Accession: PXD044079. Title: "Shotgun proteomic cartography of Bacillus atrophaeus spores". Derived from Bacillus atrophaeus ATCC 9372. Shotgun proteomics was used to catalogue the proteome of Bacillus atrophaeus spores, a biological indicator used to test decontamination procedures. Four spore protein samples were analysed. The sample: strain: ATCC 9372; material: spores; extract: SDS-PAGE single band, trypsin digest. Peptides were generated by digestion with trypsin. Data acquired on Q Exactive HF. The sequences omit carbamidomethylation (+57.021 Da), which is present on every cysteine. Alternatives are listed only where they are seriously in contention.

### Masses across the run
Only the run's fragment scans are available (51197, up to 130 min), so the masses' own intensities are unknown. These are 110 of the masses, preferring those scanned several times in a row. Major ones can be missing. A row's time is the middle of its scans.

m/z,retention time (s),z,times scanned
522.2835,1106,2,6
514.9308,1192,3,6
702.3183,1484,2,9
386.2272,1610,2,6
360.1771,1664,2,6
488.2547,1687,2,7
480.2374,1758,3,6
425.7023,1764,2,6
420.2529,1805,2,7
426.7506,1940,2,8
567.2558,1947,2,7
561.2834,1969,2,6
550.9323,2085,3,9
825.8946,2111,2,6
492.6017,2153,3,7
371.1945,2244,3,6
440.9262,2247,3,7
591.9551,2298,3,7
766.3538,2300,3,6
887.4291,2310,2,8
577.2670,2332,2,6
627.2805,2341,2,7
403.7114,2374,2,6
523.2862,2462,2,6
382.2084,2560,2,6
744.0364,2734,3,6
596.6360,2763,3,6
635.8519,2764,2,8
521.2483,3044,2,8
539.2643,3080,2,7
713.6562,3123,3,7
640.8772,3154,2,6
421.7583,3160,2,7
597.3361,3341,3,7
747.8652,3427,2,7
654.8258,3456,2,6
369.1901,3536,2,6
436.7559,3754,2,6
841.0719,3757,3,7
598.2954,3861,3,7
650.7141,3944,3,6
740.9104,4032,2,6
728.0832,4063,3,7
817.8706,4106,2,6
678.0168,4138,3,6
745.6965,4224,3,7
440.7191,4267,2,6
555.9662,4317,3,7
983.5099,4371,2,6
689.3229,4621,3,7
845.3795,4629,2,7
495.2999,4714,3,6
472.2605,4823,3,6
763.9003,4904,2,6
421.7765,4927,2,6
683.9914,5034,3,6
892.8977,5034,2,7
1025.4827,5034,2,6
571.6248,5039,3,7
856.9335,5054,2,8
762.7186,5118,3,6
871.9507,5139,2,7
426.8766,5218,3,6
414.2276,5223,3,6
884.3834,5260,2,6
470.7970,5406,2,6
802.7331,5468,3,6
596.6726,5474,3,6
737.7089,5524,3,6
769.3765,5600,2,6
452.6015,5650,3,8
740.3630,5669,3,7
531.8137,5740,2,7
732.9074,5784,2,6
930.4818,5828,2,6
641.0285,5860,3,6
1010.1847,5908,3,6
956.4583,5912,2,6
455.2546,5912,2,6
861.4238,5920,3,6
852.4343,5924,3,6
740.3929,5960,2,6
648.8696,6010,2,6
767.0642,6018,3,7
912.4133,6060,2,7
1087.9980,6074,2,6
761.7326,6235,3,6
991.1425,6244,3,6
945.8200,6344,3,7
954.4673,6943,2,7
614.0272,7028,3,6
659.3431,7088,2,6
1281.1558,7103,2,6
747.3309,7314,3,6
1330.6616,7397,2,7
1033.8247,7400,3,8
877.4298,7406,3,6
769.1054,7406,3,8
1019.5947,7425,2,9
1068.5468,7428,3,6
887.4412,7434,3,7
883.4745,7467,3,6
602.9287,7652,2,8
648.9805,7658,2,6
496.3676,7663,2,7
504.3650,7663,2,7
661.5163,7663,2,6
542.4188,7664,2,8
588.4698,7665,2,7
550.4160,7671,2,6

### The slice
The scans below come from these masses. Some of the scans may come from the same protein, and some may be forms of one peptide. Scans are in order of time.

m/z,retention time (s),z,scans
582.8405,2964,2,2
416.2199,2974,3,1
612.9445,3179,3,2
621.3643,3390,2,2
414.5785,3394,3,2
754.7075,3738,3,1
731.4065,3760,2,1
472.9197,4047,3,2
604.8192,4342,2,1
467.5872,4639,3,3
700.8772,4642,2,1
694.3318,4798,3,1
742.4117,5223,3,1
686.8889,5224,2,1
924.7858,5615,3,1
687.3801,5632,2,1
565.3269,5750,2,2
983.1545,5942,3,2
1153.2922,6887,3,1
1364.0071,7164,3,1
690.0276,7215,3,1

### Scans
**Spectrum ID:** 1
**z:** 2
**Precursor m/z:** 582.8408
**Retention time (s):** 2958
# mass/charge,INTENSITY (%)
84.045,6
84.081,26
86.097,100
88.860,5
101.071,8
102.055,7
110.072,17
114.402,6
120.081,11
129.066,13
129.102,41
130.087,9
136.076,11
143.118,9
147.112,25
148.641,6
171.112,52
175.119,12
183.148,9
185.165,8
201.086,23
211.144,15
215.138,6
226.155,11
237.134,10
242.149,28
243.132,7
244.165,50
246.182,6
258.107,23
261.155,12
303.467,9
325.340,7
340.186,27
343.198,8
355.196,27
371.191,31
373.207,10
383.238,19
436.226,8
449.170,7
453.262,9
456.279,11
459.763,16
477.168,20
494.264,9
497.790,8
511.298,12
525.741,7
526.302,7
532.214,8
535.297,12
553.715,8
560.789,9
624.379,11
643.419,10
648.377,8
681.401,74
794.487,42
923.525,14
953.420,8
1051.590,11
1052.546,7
Fragment assignments: Imm-E-H2O = 84.045, Imm-K-NH3 = 84.081, Imm-L/I = 86.097, Imm-Q = 101.071, Imm-E = 102.055, Imm-H = 110.072, internal GA = 129.066, y1-H2O+ = 129.102, y1-NH3+ = 130.087, a2+ = 143.118, y1+ = 147.112, b2+ = 171.112, internal AE = 201.086, internal EL-CO = 215.138, internal HV = 237.134, b3+ = 242.149, internal EL = 243.132, y2+ = 246.182, internal GAE = 258.107, a4+ = 343.198, b4+ = 371.191, y3+ = 383.238, internal GIQH = 436.226, y8-H2O++ = 453.262, y4-NH3+ = 494.264, y9++ = 497.790, y4+ = 511.298, y10++ = 526.302, y5+ = 624.379, y6+ = 681.401, y7+ = 794.487, y8+ = 923.525, y10+ = 1051.590
Putative IDs:
1) LGAELGIQHVK 99%
Source protein: UDP-N-acetylmuramoylalanine--D-glutamate ligase (murD, A0ABM5LW72)

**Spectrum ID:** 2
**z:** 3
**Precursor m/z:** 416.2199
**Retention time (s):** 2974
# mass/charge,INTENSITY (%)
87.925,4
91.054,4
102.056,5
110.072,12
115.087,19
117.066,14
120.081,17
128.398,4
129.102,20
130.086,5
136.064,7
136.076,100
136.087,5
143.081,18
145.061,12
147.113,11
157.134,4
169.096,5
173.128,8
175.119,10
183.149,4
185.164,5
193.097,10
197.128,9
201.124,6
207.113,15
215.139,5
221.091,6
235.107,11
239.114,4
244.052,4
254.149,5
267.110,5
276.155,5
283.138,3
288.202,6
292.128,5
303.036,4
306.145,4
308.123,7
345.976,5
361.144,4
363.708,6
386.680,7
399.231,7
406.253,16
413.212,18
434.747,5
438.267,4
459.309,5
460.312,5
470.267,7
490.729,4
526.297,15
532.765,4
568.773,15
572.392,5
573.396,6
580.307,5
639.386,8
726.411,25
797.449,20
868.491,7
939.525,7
Fragment assignments: Imm-E = 102.056, Imm-H = 110.072, internal AA-CO = 115.087, a2+ = 117.066, y1-H2O+ = 129.102, y1-NH3+ = 130.086, Imm-Y = 136.076, internal AA = 143.081, b2+ = 145.061, y1+ = 147.113, internal SI-CO = 173.128, internal GY-CO = 193.097, internal SI = 201.124, y3++ = 207.113, internal GY = 221.091, internal YA = 235.107, internal HE-CO = 239.114, internal HE = 267.110, y2+ = 276.155, internal GYA = 292.128, internal YAA = 306.145, b3+ = 308.123, y6++ = 363.708, y7++ = 399.231, y3+ = 413.212, y8++ = 434.747, y9++ = 470.267, y4+ = 526.297, y11++ = 580.307, y5+ = 639.386, y6+ = 726.411, y7+ = 797.449, y8+ = 868.491, y9+ = 939.525
Putative IDs:
1) SGYAAASILHEK 99%
Source protein: UDP-N-acetylmuramoylalanine--D-glutamate ligase (murD, A0ABM5LW72)

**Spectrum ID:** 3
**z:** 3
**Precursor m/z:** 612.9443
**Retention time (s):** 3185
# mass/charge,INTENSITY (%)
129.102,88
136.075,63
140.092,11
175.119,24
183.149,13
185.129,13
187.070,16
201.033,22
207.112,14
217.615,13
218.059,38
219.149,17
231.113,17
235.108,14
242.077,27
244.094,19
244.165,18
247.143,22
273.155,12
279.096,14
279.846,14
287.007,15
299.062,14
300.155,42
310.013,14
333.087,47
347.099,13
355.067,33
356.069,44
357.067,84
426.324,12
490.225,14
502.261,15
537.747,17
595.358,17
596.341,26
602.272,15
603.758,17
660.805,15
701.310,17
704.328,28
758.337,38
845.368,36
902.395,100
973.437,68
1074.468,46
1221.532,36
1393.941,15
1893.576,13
Fragment assignments: y1-H2O+ = 129.102, b2+ = 218.059, internal DAI = 300.155, b3+ = 333.087, internal CDA = 347.099, y12++ = 537.747, y13-H2O++ = 602.272, y14++ = 660.805, y7+ = 701.310, y8+ = 758.337, y9+ = 845.368, y10+ = 902.395, y11+ = 973.437, y12+ = 1074.468, y13+ = 1221.532
Putative IDs:
1) GCDAIVFTAGSGGSTGHDK 99%
Source protein: Epimerase (BATR1942_02740, A0ABM5LUL8)

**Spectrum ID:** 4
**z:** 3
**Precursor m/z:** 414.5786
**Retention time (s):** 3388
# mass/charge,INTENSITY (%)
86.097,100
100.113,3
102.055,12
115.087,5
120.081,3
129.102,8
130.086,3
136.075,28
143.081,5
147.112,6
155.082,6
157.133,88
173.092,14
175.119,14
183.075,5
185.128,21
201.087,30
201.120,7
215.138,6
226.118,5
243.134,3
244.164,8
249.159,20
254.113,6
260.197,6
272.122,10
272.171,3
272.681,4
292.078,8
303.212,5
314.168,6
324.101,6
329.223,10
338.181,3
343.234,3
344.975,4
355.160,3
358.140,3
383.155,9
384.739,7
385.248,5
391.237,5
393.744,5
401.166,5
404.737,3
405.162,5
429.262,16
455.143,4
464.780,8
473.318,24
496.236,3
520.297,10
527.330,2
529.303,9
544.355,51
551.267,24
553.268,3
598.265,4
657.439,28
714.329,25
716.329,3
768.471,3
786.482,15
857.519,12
Fragment assignments: Imm-L/I = 86.097, Imm-E = 102.055, internal AA-CO = 115.087, internal AA = 143.081, a2+ = 157.133, internal EA-CO = 173.092, y1+ = 175.119, internal EA-H2O = 183.075, b2+ = 185.128, internal EA = 201.087, internal IE-CO = 215.138, internal IE = 243.134, internal EAA-H2O = 254.113, internal EAA = 272.122, y5++ = 272.681, y2+ = 303.212, b3+ = 314.168, y6++ = 329.223, y7-H2O++ = 384.739, y7++ = 393.744, internal EAAE = 401.166, y8++ = 429.262, y9++ = 464.780, y4+ = 473.318, y10-H2O++ = 520.297, y5-NH3+ = 527.330, y10++ = 529.303, y5+ = 544.355, y6+ = 657.439, y7-H2O+ = 768.471, y7+ = 786.482, y8+ = 857.519
Putative IDs:
1) AIEAAEIAGIKR 99%
Source protein: Epimerase (BATR1942_02740, A0ABM5LUL8)

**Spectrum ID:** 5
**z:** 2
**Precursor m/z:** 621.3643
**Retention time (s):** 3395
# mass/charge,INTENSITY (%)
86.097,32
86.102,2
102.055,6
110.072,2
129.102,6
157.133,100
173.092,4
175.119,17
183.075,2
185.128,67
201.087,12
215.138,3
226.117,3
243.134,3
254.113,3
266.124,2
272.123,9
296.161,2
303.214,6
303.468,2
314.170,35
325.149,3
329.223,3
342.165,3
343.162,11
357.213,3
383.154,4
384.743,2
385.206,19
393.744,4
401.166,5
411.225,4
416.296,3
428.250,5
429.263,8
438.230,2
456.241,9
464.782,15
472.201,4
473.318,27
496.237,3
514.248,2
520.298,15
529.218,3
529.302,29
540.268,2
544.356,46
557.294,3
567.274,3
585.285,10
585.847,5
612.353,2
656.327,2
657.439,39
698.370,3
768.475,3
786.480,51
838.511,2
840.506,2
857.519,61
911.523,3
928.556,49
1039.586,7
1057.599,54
Same neutral mass as scan 4, in a different charge state and at about the same time. Recurring here: scan 4's y6+, y6++, y7+, y7++, y8+, y8++, y9++ and y10++.
Fragment assignments: Imm-L/I = 86.097, Imm-E = 102.055, a2+ = 157.133, internal EA-CO = 173.092, y1+ = 175.119, internal EA-H2O = 183.075, b2+ = 185.128, internal EA = 201.087, internal IE-CO = 215.138, internal IE = 243.134, internal EAA-H2O = 254.113, internal EAA = 272.123, b3-H2O+ = 296.161, y2+ = 303.214, b3+ = 314.170, y6++ = 329.223, a4+ = 357.213, y7-H2O++ = 384.743, b4+ = 385.206, y7++ = 393.744, internal EAAE = 401.166, y3+ = 416.296, a5+ = 428.250, y8++ = 429.263, b5-H2O+ = 438.230, b5+ = 456.241, y9++ = 464.782, y4+ = 473.318, y10-H2O++ = 520.298, y10++ = 529.302, y5+ = 544.356, a6+ = 557.294, b6-H2O+ = 567.274, b6+ = 585.285, y11++ = 585.847, prec-H2O++ = 612.353, y6+ = 657.439, b7+ = 698.370, y7-H2O+ = 768.475, y7+ = 786.480, y8+ = 857.519, y9-NH3+ = 911.523, y9+ = 928.556, y10-H2O+ = 1039.586, y10+ = 1057.599
Putative IDs:
1) AIEAAEIAGIKR 99%
Source protein: Epimerase (BATR1942_02740, A0ABM5LUL8)

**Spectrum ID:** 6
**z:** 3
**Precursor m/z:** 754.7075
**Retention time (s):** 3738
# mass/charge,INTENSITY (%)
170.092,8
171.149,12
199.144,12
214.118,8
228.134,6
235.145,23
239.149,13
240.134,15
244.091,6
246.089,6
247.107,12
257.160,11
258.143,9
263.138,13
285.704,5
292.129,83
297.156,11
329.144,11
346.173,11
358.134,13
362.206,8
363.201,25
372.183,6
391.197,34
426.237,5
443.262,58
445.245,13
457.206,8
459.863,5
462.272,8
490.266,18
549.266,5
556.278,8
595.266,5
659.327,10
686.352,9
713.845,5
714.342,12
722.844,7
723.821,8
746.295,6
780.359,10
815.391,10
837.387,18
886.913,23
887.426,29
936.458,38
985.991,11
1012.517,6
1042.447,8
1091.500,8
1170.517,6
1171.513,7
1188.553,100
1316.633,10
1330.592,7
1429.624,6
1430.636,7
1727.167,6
Fragment assignments: internal VV-CO = 171.149, internal VV = 199.144, internal VN = 214.118, internal YV-CO = 235.145, internal DQ = 244.091, y2-H2O+ = 257.160, y2-NH3+ = 258.143, internal YV = 263.138, b3+ = 292.129, internal PAQ = 297.156, internal VND = 329.144, internal NDQ = 358.134, internal YVV = 362.206, a4+ = 363.201, b4+ = 391.197, y4-NH3+ = 426.237, y4+ = 443.262, internal VNDQ = 457.206, a5+ = 462.272, b5+ = 490.266, y6+ = 686.352, y12-H2O++ = 713.845, y12-NH3++ = 714.342, y12++ = 722.844, internal PFEENE = 746.295, y13++ = 780.359, y7+ = 815.391, y14++ = 837.387, y15++ = 886.913, y16++ = 936.458, y17++ = 985.991, y9+ = 1091.500, y10-NH3+ = 1171.513, y10+ = 1188.553, y11+ = 1316.633
Putative IDs:
1) GAYVVVNDQKPFEENEPAQK 99%
Source protein: UDP-N-acetylmuramoylalanine--D-glutamate ligase (murD, A0ABM5LW72)

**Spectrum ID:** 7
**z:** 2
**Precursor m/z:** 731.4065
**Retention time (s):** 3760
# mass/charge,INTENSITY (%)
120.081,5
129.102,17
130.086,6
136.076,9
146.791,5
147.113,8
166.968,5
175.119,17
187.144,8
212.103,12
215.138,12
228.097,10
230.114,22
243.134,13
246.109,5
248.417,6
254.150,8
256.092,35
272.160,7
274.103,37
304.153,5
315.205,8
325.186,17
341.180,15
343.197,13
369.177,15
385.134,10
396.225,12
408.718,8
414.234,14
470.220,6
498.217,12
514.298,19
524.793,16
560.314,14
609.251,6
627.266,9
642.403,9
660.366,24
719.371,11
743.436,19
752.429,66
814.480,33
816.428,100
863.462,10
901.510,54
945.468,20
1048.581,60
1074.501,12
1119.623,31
Fragment assignments: Imm-F = 120.081, y1+ = 175.119, b3-H2O+ = 212.103, internal LE-CO = 215.138, b3+ = 230.114, internal LE = 243.134, internal ASL-H2O = 254.150, internal ASL = 272.160, a4+ = 315.205, b4-H2O+ = 325.186, b4+ = 343.197, b5-H2O+ = 396.225, b5+ = 414.234, y4+ = 514.298, y9++ = 524.793, y10++ = 560.314, y12++ = 660.366, b8+ = 719.371, y6+ = 743.436, y7+ = 814.480, y8+ = 901.510, y9+ = 1048.581, y10+ = 1119.623
Putative IDs:
1) AASLAFSATKPLER 99%
Source protein: UDP-N-acetylmuramoylalanine--D-glutamate ligase (murD, A0ABM5LW72)

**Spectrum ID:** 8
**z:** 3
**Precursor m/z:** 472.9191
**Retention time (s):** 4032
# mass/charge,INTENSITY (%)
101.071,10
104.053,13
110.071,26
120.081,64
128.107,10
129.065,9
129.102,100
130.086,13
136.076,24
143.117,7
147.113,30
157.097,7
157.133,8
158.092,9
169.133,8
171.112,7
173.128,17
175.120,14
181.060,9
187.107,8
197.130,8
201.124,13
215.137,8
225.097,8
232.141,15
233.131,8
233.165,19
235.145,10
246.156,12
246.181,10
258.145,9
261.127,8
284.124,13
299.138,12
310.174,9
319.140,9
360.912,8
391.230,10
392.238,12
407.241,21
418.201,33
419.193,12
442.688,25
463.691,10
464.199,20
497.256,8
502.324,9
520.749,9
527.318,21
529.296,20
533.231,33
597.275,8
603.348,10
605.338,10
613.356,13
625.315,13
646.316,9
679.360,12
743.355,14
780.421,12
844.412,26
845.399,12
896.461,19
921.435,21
Fragment assignments: Imm-Q = 101.071, Imm-M = 104.053, Imm-H = 110.071, Imm-F = 120.081, y1-NH3+ = 158.092, y1+ = 175.120, a2+ = 233.165, y4+ = 497.256, y5+ = 625.315, b6+ = 679.360, y8+ = 896.461
Putative IDs:
1) FIM[+15.9949]ISALQAHNR 90%
Source protein: Epimerase (BATR1942_02740, A0ABM5LUL8)
Probable co-eluting peptide: GVLSHGFALDGEGR, 3+, precursor 472.24. Ions: b2+ = 157.097, y2+ = 232.141, y4+ = 418.201, y5+ = 533.231, y6+ = 646.316, y9+ = 921.435

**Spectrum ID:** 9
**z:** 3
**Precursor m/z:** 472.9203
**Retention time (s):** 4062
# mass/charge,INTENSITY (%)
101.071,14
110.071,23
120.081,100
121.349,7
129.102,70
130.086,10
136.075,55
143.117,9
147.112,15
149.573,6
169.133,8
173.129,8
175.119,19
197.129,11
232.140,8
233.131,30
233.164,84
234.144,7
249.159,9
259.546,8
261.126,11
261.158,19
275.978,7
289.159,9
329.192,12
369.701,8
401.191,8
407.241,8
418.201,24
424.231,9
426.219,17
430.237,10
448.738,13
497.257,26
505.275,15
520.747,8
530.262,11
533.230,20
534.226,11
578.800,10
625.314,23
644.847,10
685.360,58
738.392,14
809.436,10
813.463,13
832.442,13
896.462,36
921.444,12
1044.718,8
The same precursor as scan 8. Recurring here: scan 8's y1+, y4+, y5+ and y8+.
Fragment assignments: Imm-Q = 101.071, Imm-H = 110.071, Imm-F = 120.081, y1+ = 175.119, internal IM[+15.9949]-CO = 233.131, a2+ = 233.164, internal IM[+15.9949] = 261.126, b2+ = 261.158, y2+ = 289.159, y6++ = 369.701, y3+ = 426.219, y8++ = 448.738, y4+ = 497.257, y9++ = 505.275, y10++ = 578.800, y5+ = 625.314, y6+ = 738.392, y7+ = 809.436, y8+ = 896.462
Putative IDs:
1) FIM[+15.9949]ISALQAHNR 99%
Source protein: Epimerase (BATR1942_02740, A0ABM5LUL8)

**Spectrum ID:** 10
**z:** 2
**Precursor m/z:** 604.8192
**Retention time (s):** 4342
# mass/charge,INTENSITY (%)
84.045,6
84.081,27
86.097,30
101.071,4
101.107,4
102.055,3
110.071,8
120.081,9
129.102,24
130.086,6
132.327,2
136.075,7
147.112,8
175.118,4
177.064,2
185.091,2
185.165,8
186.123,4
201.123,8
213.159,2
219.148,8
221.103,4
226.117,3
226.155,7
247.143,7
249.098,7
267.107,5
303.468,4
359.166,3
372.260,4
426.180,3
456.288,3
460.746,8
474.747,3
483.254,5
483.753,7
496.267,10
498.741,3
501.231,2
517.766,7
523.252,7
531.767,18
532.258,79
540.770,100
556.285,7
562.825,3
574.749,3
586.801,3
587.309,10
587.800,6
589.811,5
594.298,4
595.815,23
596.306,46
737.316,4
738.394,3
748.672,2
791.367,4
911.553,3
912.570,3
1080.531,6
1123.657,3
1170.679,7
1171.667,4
Fragment assignments: -
Putative IDs: unassigned

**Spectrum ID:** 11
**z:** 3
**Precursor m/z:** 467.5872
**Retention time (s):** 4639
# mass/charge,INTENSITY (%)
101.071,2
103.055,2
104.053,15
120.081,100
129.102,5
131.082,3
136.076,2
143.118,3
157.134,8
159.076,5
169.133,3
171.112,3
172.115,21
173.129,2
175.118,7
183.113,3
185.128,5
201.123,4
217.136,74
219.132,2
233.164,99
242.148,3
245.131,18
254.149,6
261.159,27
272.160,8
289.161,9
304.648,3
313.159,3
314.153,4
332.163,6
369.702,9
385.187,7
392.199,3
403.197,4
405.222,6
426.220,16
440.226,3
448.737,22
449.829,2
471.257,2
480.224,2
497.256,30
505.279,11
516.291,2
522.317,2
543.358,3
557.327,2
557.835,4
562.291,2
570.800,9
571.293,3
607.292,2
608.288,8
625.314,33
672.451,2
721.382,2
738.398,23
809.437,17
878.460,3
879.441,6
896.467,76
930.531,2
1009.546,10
Compared with scan 8, the neutral mass is about 16.00 Da lighter. Recurring here: scan 8's y1+, y4+, y5+ and y8+.
Fragment assignments: Imm-Q = 101.071, Imm-M = 104.053, Imm-F = 120.081, internal SA-CO = 131.082, internal AL-CO = 157.134, internal SA = 159.076, internal IS-CO = 173.129, y1+ = 175.118, internal IS-H2O = 183.113, internal AL = 185.128, internal IS = 201.123, internal IM-CO = 217.136, a2+ = 233.164, internal LQ = 242.148, internal IM = 245.131, internal ISA-H2O = 254.149, b2+ = 261.159, internal ISA = 272.160, y2+ = 289.161, y5-NH3++ = 304.648, y5++ = 313.159, internal MIS-H2O = 314.153, internal MIS = 332.163, y6++ = 369.702, b3+ = 392.199, internal MISA = 403.197, y7++ = 405.222, y3+ = 426.220, y8-NH3++ = 440.226, y8++ = 448.737, y4+ = 497.256, b4+ = 505.279, y10-NH3++ = 562.291, y10++ = 570.800, y5-NH3+ = 608.288, y5+ = 625.314, y6+ = 738.398, y7+ = 809.437, y8-H2O+ = 878.460, y8-NH3+ = 879.441, y8+ = 896.467, y9+ = 1009.546
Putative IDs:
1) FIMISALQAHNR 99%
Source protein: Epimerase (BATR1942_02740, A0ABM5LUL8)

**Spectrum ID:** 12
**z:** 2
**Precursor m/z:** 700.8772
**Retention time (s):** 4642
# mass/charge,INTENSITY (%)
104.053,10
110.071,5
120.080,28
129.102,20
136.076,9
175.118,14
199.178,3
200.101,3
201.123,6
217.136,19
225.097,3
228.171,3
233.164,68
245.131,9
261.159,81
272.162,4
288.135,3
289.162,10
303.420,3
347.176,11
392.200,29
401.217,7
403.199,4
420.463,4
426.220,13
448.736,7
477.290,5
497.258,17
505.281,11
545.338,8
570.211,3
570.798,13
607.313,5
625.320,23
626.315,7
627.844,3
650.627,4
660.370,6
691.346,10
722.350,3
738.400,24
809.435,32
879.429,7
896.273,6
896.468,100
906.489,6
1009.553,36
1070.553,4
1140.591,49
The same neutral mass as scan 11, in a different charge state and at about the same time. The peaks in common include that scan's y4+, y5+, y6+, y7+, y8+, y8++, y9+ and y10++.
Fragment assignments: Imm-M = 104.053, Imm-H = 110.071, Imm-F = 120.080, y1+ = 175.118, internal QA = 200.101, internal IS = 201.123, internal IM-CO = 217.136, a2+ = 233.164, internal IM = 245.131, b2+ = 261.159, y2+ = 289.162, b3+ = 392.200, internal MISA = 403.199, y3+ = 426.220, y8++ = 448.736, a4+ = 477.290, y4+ = 497.258, b4+ = 505.281, y10++ = 570.798, y5+ = 625.320, y6+ = 738.400, y7+ = 809.435, y8+ = 896.468, y9+ = 1009.553, y10+ = 1140.591
Putative IDs:
1) FIMISALQAHNR 99%
Source protein: Epimerase (BATR1942_02740, A0ABM5LUL8)

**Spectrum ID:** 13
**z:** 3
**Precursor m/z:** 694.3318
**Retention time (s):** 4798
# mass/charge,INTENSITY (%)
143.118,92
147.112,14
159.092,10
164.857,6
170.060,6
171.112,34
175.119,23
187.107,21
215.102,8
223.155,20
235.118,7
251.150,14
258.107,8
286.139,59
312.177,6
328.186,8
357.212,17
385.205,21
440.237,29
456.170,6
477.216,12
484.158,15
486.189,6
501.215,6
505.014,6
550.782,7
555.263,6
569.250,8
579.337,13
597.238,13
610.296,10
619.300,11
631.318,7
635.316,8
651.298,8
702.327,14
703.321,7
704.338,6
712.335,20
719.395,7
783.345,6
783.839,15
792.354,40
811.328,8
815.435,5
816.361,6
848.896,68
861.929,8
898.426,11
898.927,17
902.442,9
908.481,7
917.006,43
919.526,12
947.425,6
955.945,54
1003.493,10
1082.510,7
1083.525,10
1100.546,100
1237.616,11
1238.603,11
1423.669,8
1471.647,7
Fragment assignments: a2+ = 143.118, b2+ = 171.112, y1+ = 175.119, internal DV-CO = 187.107, internal DV = 215.102, internal HP = 235.118, b3+ = 286.139, y2+ = 312.177, internal IDV = 328.186, a4+ = 357.212, b4+ = 385.205, y3+ = 440.237, internal CGEH = 484.158, y9++ = 550.782, y4+ = 555.263, y10-H2O++ = 610.296, y10++ = 619.300, y5+ = 702.327, y12-H2O++ = 703.321, y12++ = 712.335, y13-H2O++ = 783.345, y13-NH3++ = 783.839, y13++ = 792.354, y14++ = 848.896, y15++ = 898.426, y15++ M+1 = 898.927, y7+ = 902.442, y16-NH3++ = 947.425, y16++ = 955.945, y8+ = 1003.493, y9-NH3+ = 1083.525, y9+ = 1100.546, y10+ = 1237.616, y12+ = 1423.669
Putative IDs:
1) GIDVICGEHPTSLFDQHR 99%
Source protein: UDP-N-acetylmuramoylalanine--D-glutamate ligase (murD, A0ABM5LW72)

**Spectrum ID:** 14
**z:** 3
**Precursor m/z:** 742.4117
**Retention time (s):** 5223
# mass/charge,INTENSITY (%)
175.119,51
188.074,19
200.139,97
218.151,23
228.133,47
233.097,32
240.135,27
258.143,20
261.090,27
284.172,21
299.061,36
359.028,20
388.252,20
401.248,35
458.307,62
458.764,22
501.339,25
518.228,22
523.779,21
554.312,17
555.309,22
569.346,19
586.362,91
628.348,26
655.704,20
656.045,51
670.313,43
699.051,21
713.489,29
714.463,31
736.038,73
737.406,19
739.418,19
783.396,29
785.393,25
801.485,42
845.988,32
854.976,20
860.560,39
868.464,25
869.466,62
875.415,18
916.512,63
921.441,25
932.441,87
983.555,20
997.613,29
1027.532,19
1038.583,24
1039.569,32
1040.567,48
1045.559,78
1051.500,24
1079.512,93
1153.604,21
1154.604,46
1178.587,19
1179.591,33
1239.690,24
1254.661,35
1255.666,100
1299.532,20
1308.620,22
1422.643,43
Fragment assignments: y2-H2O+ = 200.139, y2+ = 218.151, a2+ = 233.097, b2+ = 261.090, y4+ = 388.252, y5+ = 501.339, b4+ = 518.228, y7+ = 713.489, y15-NH3++ = 845.988, y8+ = 860.560, y9+ = 997.613, y18-H2O++ = 1038.583
Putative IDs:
1) MEKEQVLQNQHFLVLGLAK 90%
Source protein: UDP-N-acetylmuramoylalanine--D-glutamate ligase (murD, A0ABM5LW72)
Probable co-eluting peptide: EGFVRDVEFVEDSKQGIIR, 3+, precursor 741.72. Ions: y1+ = 175.119, y4+ = 458.307, y5+ = 586.362, y6+ = 714.463, b8+ = 932.441, y9+ = 1045.559, b9+ = 1079.512, b10+ = 1178.587, b12+ = 1422.643

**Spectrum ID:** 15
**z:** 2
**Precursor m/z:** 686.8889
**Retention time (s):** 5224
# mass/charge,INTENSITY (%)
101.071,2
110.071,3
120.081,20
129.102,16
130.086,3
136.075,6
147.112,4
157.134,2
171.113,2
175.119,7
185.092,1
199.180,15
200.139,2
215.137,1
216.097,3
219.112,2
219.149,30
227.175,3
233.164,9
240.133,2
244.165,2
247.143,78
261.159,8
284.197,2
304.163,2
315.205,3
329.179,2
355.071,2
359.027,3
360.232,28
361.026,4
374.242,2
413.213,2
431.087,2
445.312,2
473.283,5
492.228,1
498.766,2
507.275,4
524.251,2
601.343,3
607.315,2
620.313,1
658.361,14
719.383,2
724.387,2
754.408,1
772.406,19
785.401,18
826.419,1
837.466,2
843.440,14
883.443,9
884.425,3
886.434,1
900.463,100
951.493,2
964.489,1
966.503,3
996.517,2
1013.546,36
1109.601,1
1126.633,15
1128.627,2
Fragment assignments: Imm-Q = 101.071, Imm-F = 120.081, internal IG = 171.113, y1+ = 175.119, internal LI-CO = 199.180, a2+ = 219.149, internal LI = 227.175, internal FL-CO = 233.164, b2+ = 247.143, internal FL = 261.159, internal LIG = 284.197, b3+ = 360.232, internal FLI = 374.242, internal NGQI = 413.213, y4+ = 473.283, y10-NH3++ = 498.766, y10++ = 507.275, y5+ = 601.343, y6+ = 658.361, y7+ = 772.406, y8-NH3+ = 826.419, y8+ = 843.440, y9-NH3+ = 883.443, y9+ = 900.463, y10-NH3+ = 996.517, y10+ = 1013.546, y11-NH3+ = 1109.601, y11+ = 1126.633
Putative IDs:
1) VFLIGANGQIGQR 99%
Source protein: Epimerase (BATR1942_02740, A0ABM5LUL8)

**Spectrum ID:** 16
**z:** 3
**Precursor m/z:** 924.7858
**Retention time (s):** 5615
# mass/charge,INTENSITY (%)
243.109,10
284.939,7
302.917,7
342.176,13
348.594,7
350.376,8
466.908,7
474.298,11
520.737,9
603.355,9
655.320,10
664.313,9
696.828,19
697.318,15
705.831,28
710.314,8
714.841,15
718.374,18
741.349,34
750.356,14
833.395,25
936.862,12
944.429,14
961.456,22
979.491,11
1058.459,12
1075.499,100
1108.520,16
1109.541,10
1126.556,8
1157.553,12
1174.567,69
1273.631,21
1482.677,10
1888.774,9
Fragment assignments: b2+ = 243.109, b3+ = 342.176, y4+ = 474.298, y5+ = 603.355, b11-H2O++ = 655.320, b11++ = 664.313, b12-H2O++ = 705.831, b12++ = 714.841, y6+ = 718.374, b13-H2O++ = 741.349, b13++ = 750.356, y7+ = 833.395, y8-NH3+ = 944.429, y8+ = 961.456, b8-NH3+ = 979.491, y9-NH3+ = 1058.459, y9+ = 1075.499, y10-NH3+ = 1157.553, y10+ = 1174.567, y11+ = 1273.631, b13-NH3+ = 1482.677
Putative IDs:
1) QNVYLHQLESDTAVVNQDDETVVR 99%
Source protein: UDP-N-acetylmuramoylalanine--D-glutamate ligase (murD, A0ABM5LW72)

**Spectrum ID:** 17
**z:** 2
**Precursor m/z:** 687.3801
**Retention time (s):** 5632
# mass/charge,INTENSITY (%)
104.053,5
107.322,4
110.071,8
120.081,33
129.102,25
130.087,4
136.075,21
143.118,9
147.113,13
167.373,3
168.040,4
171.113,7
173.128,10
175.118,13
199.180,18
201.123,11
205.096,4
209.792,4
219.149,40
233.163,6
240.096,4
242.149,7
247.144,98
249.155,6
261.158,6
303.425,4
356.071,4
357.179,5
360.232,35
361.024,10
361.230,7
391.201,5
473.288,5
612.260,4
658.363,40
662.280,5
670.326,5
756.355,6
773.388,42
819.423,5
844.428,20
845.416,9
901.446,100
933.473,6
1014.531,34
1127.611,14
Relative to scan 15, the neutral mass is about 0.98 Da heavier. Recurring here: scan 15's b2+, b3+, y1+, y4+ and y6+. Moved by the same mass: that scan's y7+ to 773.388, y8+ to 844.428, y9+ to 901.446, y10+ to 1014.531, y11+ to 1127.611.
Fragment assignments: Imm-F = 120.081, internal IG-CO = 143.118, internal IG = 171.113, y1+ = 175.118, a2+ = 219.149, internal FL-CO = 233.163, internal QI = 242.149, b2+ = 247.144, internal FL = 261.158, internal IGAN[+0.9840] = 357.179, b3+ = 360.232, y4+ = 473.288, y6+ = 658.363, y7-NH3+ = 756.355, y7+ = 773.388, y8+ = 844.428, y9+ = 901.446, y10+ = 1014.531, y11+ = 1127.611
Putative IDs:
1) VFLIGAN[+0.9840]GQIGQR 99%
Source protein: Epimerase (BATR1942_02740, A0ABM5LUL8)

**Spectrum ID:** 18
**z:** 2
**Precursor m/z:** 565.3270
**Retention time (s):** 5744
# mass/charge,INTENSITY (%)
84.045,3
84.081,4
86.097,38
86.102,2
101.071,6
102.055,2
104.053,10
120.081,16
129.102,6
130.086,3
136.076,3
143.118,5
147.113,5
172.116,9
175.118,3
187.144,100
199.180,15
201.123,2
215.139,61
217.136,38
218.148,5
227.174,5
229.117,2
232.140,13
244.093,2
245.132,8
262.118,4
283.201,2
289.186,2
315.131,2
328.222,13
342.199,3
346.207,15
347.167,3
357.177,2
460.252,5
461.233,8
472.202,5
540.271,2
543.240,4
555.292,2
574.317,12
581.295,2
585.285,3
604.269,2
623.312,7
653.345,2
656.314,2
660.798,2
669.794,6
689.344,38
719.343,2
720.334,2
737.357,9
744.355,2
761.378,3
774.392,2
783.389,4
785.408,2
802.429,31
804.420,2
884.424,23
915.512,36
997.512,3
Fragment assignments: Imm-K-NH3 = 84.081, Imm-L/I = 86.097, y1-H2O+ = 129.102, y1-NH3+ = 130.086, y1+ = 147.113, a2+ = 187.144, internal LL-CO = 199.180, y2-NH3+ = 201.123, b2+ = 215.139, y2+ = 218.148, internal LL = 227.174, internal ID = 229.117, internal DGA = 244.093, y3+ = 289.186, internal DGAA = 315.131, b3+ = 328.222, internal LID = 342.199, y4+ = 346.207, internal LDGA = 357.177, y5+ = 461.233, y6+ = 574.317, y7+ = 689.344, y8-NH3+ = 785.408, y8+ = 802.429, y9+ = 915.512
Putative IDs:
1) TLLIDLDGAAK 99%
Source protein: Epimerase (BATR1942_02740, A0ABM5LUL8)

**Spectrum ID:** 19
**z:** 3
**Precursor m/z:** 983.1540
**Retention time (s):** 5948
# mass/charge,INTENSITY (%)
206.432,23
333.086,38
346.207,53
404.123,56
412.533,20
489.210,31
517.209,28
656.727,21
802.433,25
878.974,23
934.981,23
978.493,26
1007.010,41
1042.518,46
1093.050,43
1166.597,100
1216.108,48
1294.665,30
Compared with scan 3, this peptide measures about 1110.63 Da heavier. The peaks in common include scan 3's b3+. Moved by the same mass, divided by the ion's charge: scan 3's y12++ to 1093.050 (y23++ here), y14++ to 1216.108 (y25++ here).
Fragment assignments: b3+ = 333.086, y4+ = 346.207, b4+ = 404.123, a5+ = 489.210, b5+ = 517.209, y8+ = 802.433, y19++ = 934.981, y20++ = 978.493, y21++ = 1007.010, y22++ = 1042.518, y23++ = 1093.050, y24++ = 1166.597, y25++ = 1216.108
Putative IDs:
1) GCDAIVFTAGSGGSTGHDKTLLIDLDGAAK 90%
Source protein: Epimerase (BATR1942_02740, A0ABM5LUL8)

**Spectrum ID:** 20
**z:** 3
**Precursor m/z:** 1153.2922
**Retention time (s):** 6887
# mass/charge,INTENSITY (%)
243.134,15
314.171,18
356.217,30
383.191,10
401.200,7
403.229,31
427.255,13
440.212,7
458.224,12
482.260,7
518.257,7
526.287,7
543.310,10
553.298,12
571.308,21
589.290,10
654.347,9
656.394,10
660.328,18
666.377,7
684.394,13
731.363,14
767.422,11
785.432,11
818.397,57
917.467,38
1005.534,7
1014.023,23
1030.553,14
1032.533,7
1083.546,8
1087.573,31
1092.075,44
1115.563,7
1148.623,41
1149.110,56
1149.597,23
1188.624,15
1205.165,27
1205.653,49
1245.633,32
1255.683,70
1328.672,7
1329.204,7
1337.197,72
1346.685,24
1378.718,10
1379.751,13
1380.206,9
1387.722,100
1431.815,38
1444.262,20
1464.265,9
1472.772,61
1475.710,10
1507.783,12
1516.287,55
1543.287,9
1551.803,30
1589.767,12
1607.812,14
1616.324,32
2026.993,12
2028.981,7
Fragment assignments: internal LE = 243.134, internal LEA = 314.171, b3+ = 356.217, internal LEAS = 401.200, y3+ = 403.229, b4+ = 427.255, internal LNET = 458.224, y4+ = 518.257, a6+ = 543.310, b6-H2O+ = 553.298, b6+ = 571.308, y5+ = 589.290, a7+ = 656.394, y6+ = 660.328, b7-H2O+ = 666.377, b7+ = 684.394, y7+ = 731.363, b8-H2O+ = 767.422, b8+ = 785.432, y8+ = 818.397, y9+ = 917.467, y21++ = 1014.023, y10+ = 1030.553, y22-NH3++ = 1083.546, y11+ = 1087.573, y22++ = 1092.075, y23++ = 1148.623, y12+ = 1188.624, y24++ = 1205.165, b24-H2O++ = 1205.653, y13+ = 1245.633, y25++ = 1255.683, y14-H2O+ = 1328.672, y26++ = 1337.197, y14+ = 1346.685, y27-H2O++ = 1378.718, y27++ = 1387.722, b13+ = 1431.815, y28++ = 1444.262, y29-NH3++ = 1464.265, y29++ = 1472.772, y15+ = 1475.710, y30-NH3++ = 1507.783, y30++ = 1516.287, y31-NH3++ = 1543.287, y31++ = 1551.803, y16+ = 1589.767, y32-NH3++ = 1607.812, y32++ = 1616.324
Putative IDs:
1) ILEASGLTYTIIRPGGLLNETGTGLVSAAADVER 99%
Source protein: Epimerase (BATR1942_02740, A0ABM5LUL8)

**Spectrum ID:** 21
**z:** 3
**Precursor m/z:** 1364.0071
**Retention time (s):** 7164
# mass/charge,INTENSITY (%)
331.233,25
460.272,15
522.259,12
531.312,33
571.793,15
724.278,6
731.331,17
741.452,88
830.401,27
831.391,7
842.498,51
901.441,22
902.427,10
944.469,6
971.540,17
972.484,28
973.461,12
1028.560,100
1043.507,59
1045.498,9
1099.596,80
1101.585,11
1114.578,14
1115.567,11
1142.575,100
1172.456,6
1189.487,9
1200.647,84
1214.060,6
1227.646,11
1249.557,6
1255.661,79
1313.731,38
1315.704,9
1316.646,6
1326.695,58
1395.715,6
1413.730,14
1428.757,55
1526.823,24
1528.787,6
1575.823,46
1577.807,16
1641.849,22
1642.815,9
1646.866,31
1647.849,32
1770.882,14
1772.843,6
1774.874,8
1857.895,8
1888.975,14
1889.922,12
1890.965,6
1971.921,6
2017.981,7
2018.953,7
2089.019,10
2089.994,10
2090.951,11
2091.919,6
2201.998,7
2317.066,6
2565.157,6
Fragment assignments: y3+ = 331.233, y4+ = 460.272, b11++ = 522.259, y5+ = 531.312, b12++ = 571.793, b7+ = 731.331, y7+ = 741.452, b8+ = 830.401, y8+ = 842.498, b9+ = 901.441, y9+ = 971.540, b10+ = 972.484, y10+ = 1028.560, b11+ = 1043.507, y11+ = 1099.596, a12+ = 1114.578, b12+ = 1142.575, y12+ = 1200.647, b24-NH3++ = 1214.060, b13+ = 1255.661, y13+ = 1313.731, b14+ = 1326.695, b15-H2O+ = 1395.715, b15+ = 1413.730, y14+ = 1428.757, b16+ = 1526.823, y15+ = 1575.823, b17+ = 1641.849, y16+ = 1646.866, b18+ = 1770.882, b19+ = 1857.895, y18+ = 1888.975, y19+ = 2017.981
Putative IDs:
1) GSISRDDVAAAVIASLDESNTENQAFDLTAGETPIAEALK 99%
Source protein: Epimerase (BATR1942_02740, A0ABM5LUL8)

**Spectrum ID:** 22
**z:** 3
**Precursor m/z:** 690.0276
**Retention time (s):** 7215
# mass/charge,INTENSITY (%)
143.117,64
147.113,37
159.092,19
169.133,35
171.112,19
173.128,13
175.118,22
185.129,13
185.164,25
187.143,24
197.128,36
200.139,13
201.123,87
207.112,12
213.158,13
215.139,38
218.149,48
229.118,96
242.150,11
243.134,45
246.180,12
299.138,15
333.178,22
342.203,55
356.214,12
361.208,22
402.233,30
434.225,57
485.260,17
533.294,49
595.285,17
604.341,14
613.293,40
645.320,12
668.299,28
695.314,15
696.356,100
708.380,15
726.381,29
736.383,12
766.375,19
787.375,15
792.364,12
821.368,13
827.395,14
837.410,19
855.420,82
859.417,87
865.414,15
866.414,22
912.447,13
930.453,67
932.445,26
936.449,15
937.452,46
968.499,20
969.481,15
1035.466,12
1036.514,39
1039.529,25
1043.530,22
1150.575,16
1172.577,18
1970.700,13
Fragment assignments: a2+ = 143.117, y1+ = 147.113, Imm-W = 159.092, b2+ = 171.112, y2-H2O+ = 200.139, y2-NH3+ = 201.123, y2+ = 218.149, y3+ = 333.178, y4+ = 434.225, internal EIEL = 485.260, y5+ = 533.294, internal PVWTE = 613.293, y6+ = 696.356, internal PVWTEI = 726.381, y7+ = 859.417, y8-H2O+ = 912.447, y8+ = 930.453, y9+ = 1043.530, y10+ = 1172.577
Putative IDs:
1) GIPVWTEIELAYYVTDAK 99%
Source protein: UDP-N-acetylmuramoylalanine--D-glutamate ligase (murD, A0ABM5LW72)

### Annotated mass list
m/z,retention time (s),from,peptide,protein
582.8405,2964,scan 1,LGAELGIQHVK,murD
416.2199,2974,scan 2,SGYAAASILHEK,murD
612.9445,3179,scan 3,GCDAIVFTAGSGGSTGHDK,Epimerase (A0ABM5LUL8)
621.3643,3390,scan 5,AIEAAEIAGIKR,Epimerase (A0ABM5LUL8)
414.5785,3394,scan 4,AIEAAEIAGIKR,Epimerase (A0ABM5LUL8)
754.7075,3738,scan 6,GAYVVVNDQKPFEENEPAQK,murD
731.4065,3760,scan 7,AASLAFSATKPLER,murD
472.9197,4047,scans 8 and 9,FIM[+15.9949]ISALQAHNR,Epimerase (A0ABM5LUL8)
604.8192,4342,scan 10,unknown,-
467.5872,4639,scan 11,FIMISALQAHNR,Epimerase (A0ABM5LUL8)
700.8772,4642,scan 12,FIMISALQAHNR,Epimerase (A0ABM5LUL8)
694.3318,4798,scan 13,GIDVICGEHPTSLFDQHR,murD
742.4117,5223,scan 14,MEKEQVLQNQHFLVLGLAK,murD
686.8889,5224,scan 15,VFLIGANGQIGQR,Epimerase (A0ABM5LUL8)
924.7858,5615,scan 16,QNVYLHQLESDTAVVNQDDETVVR,murD
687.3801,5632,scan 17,VFLIGAN[+0.9840]GQIGQR,Epimerase (A0ABM5LUL8)
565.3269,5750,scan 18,TLLIDLDGAAK,Epimerase (A0ABM5LUL8)
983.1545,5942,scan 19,GCDAIVFTAGSGGSTGHDKTLLIDLDGAAK,Epimerase (A0ABM5LUL8)
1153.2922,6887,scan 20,ILEASGLTYTIIRPGGLLNETGTGLVSAAADVER,Epimerase (A0ABM5LUL8)
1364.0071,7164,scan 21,GSISRDDVAAAVIASLDESNTENQAFDLTAGETPIAEALK,Epimerase (A0ABM5LUL8)
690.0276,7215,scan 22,GIPVWTEIELAYYVTDAK,murD

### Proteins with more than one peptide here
- Scans 1, 2, 6, 7, 13, 14, 16 and 22: 8 peptides of UDP-N-acetylmuramoylalanine--D-glutamate ligase (murD, A0ABM5LW72). These scans cover residues 1-51, 56-73, 97-114, 209-232, 239-252 and 389-399 of its 451 residues.
- Scans 3, 4, 5, 8, 9, 11, 12, 15, 17, 18, 19, 20 and 21: 8 peptides of Epimerase (BATR1942_02740, A0ABM5LUL8). These scans cover residues 3-15, 66-119 and 139-212 of its 214 residues.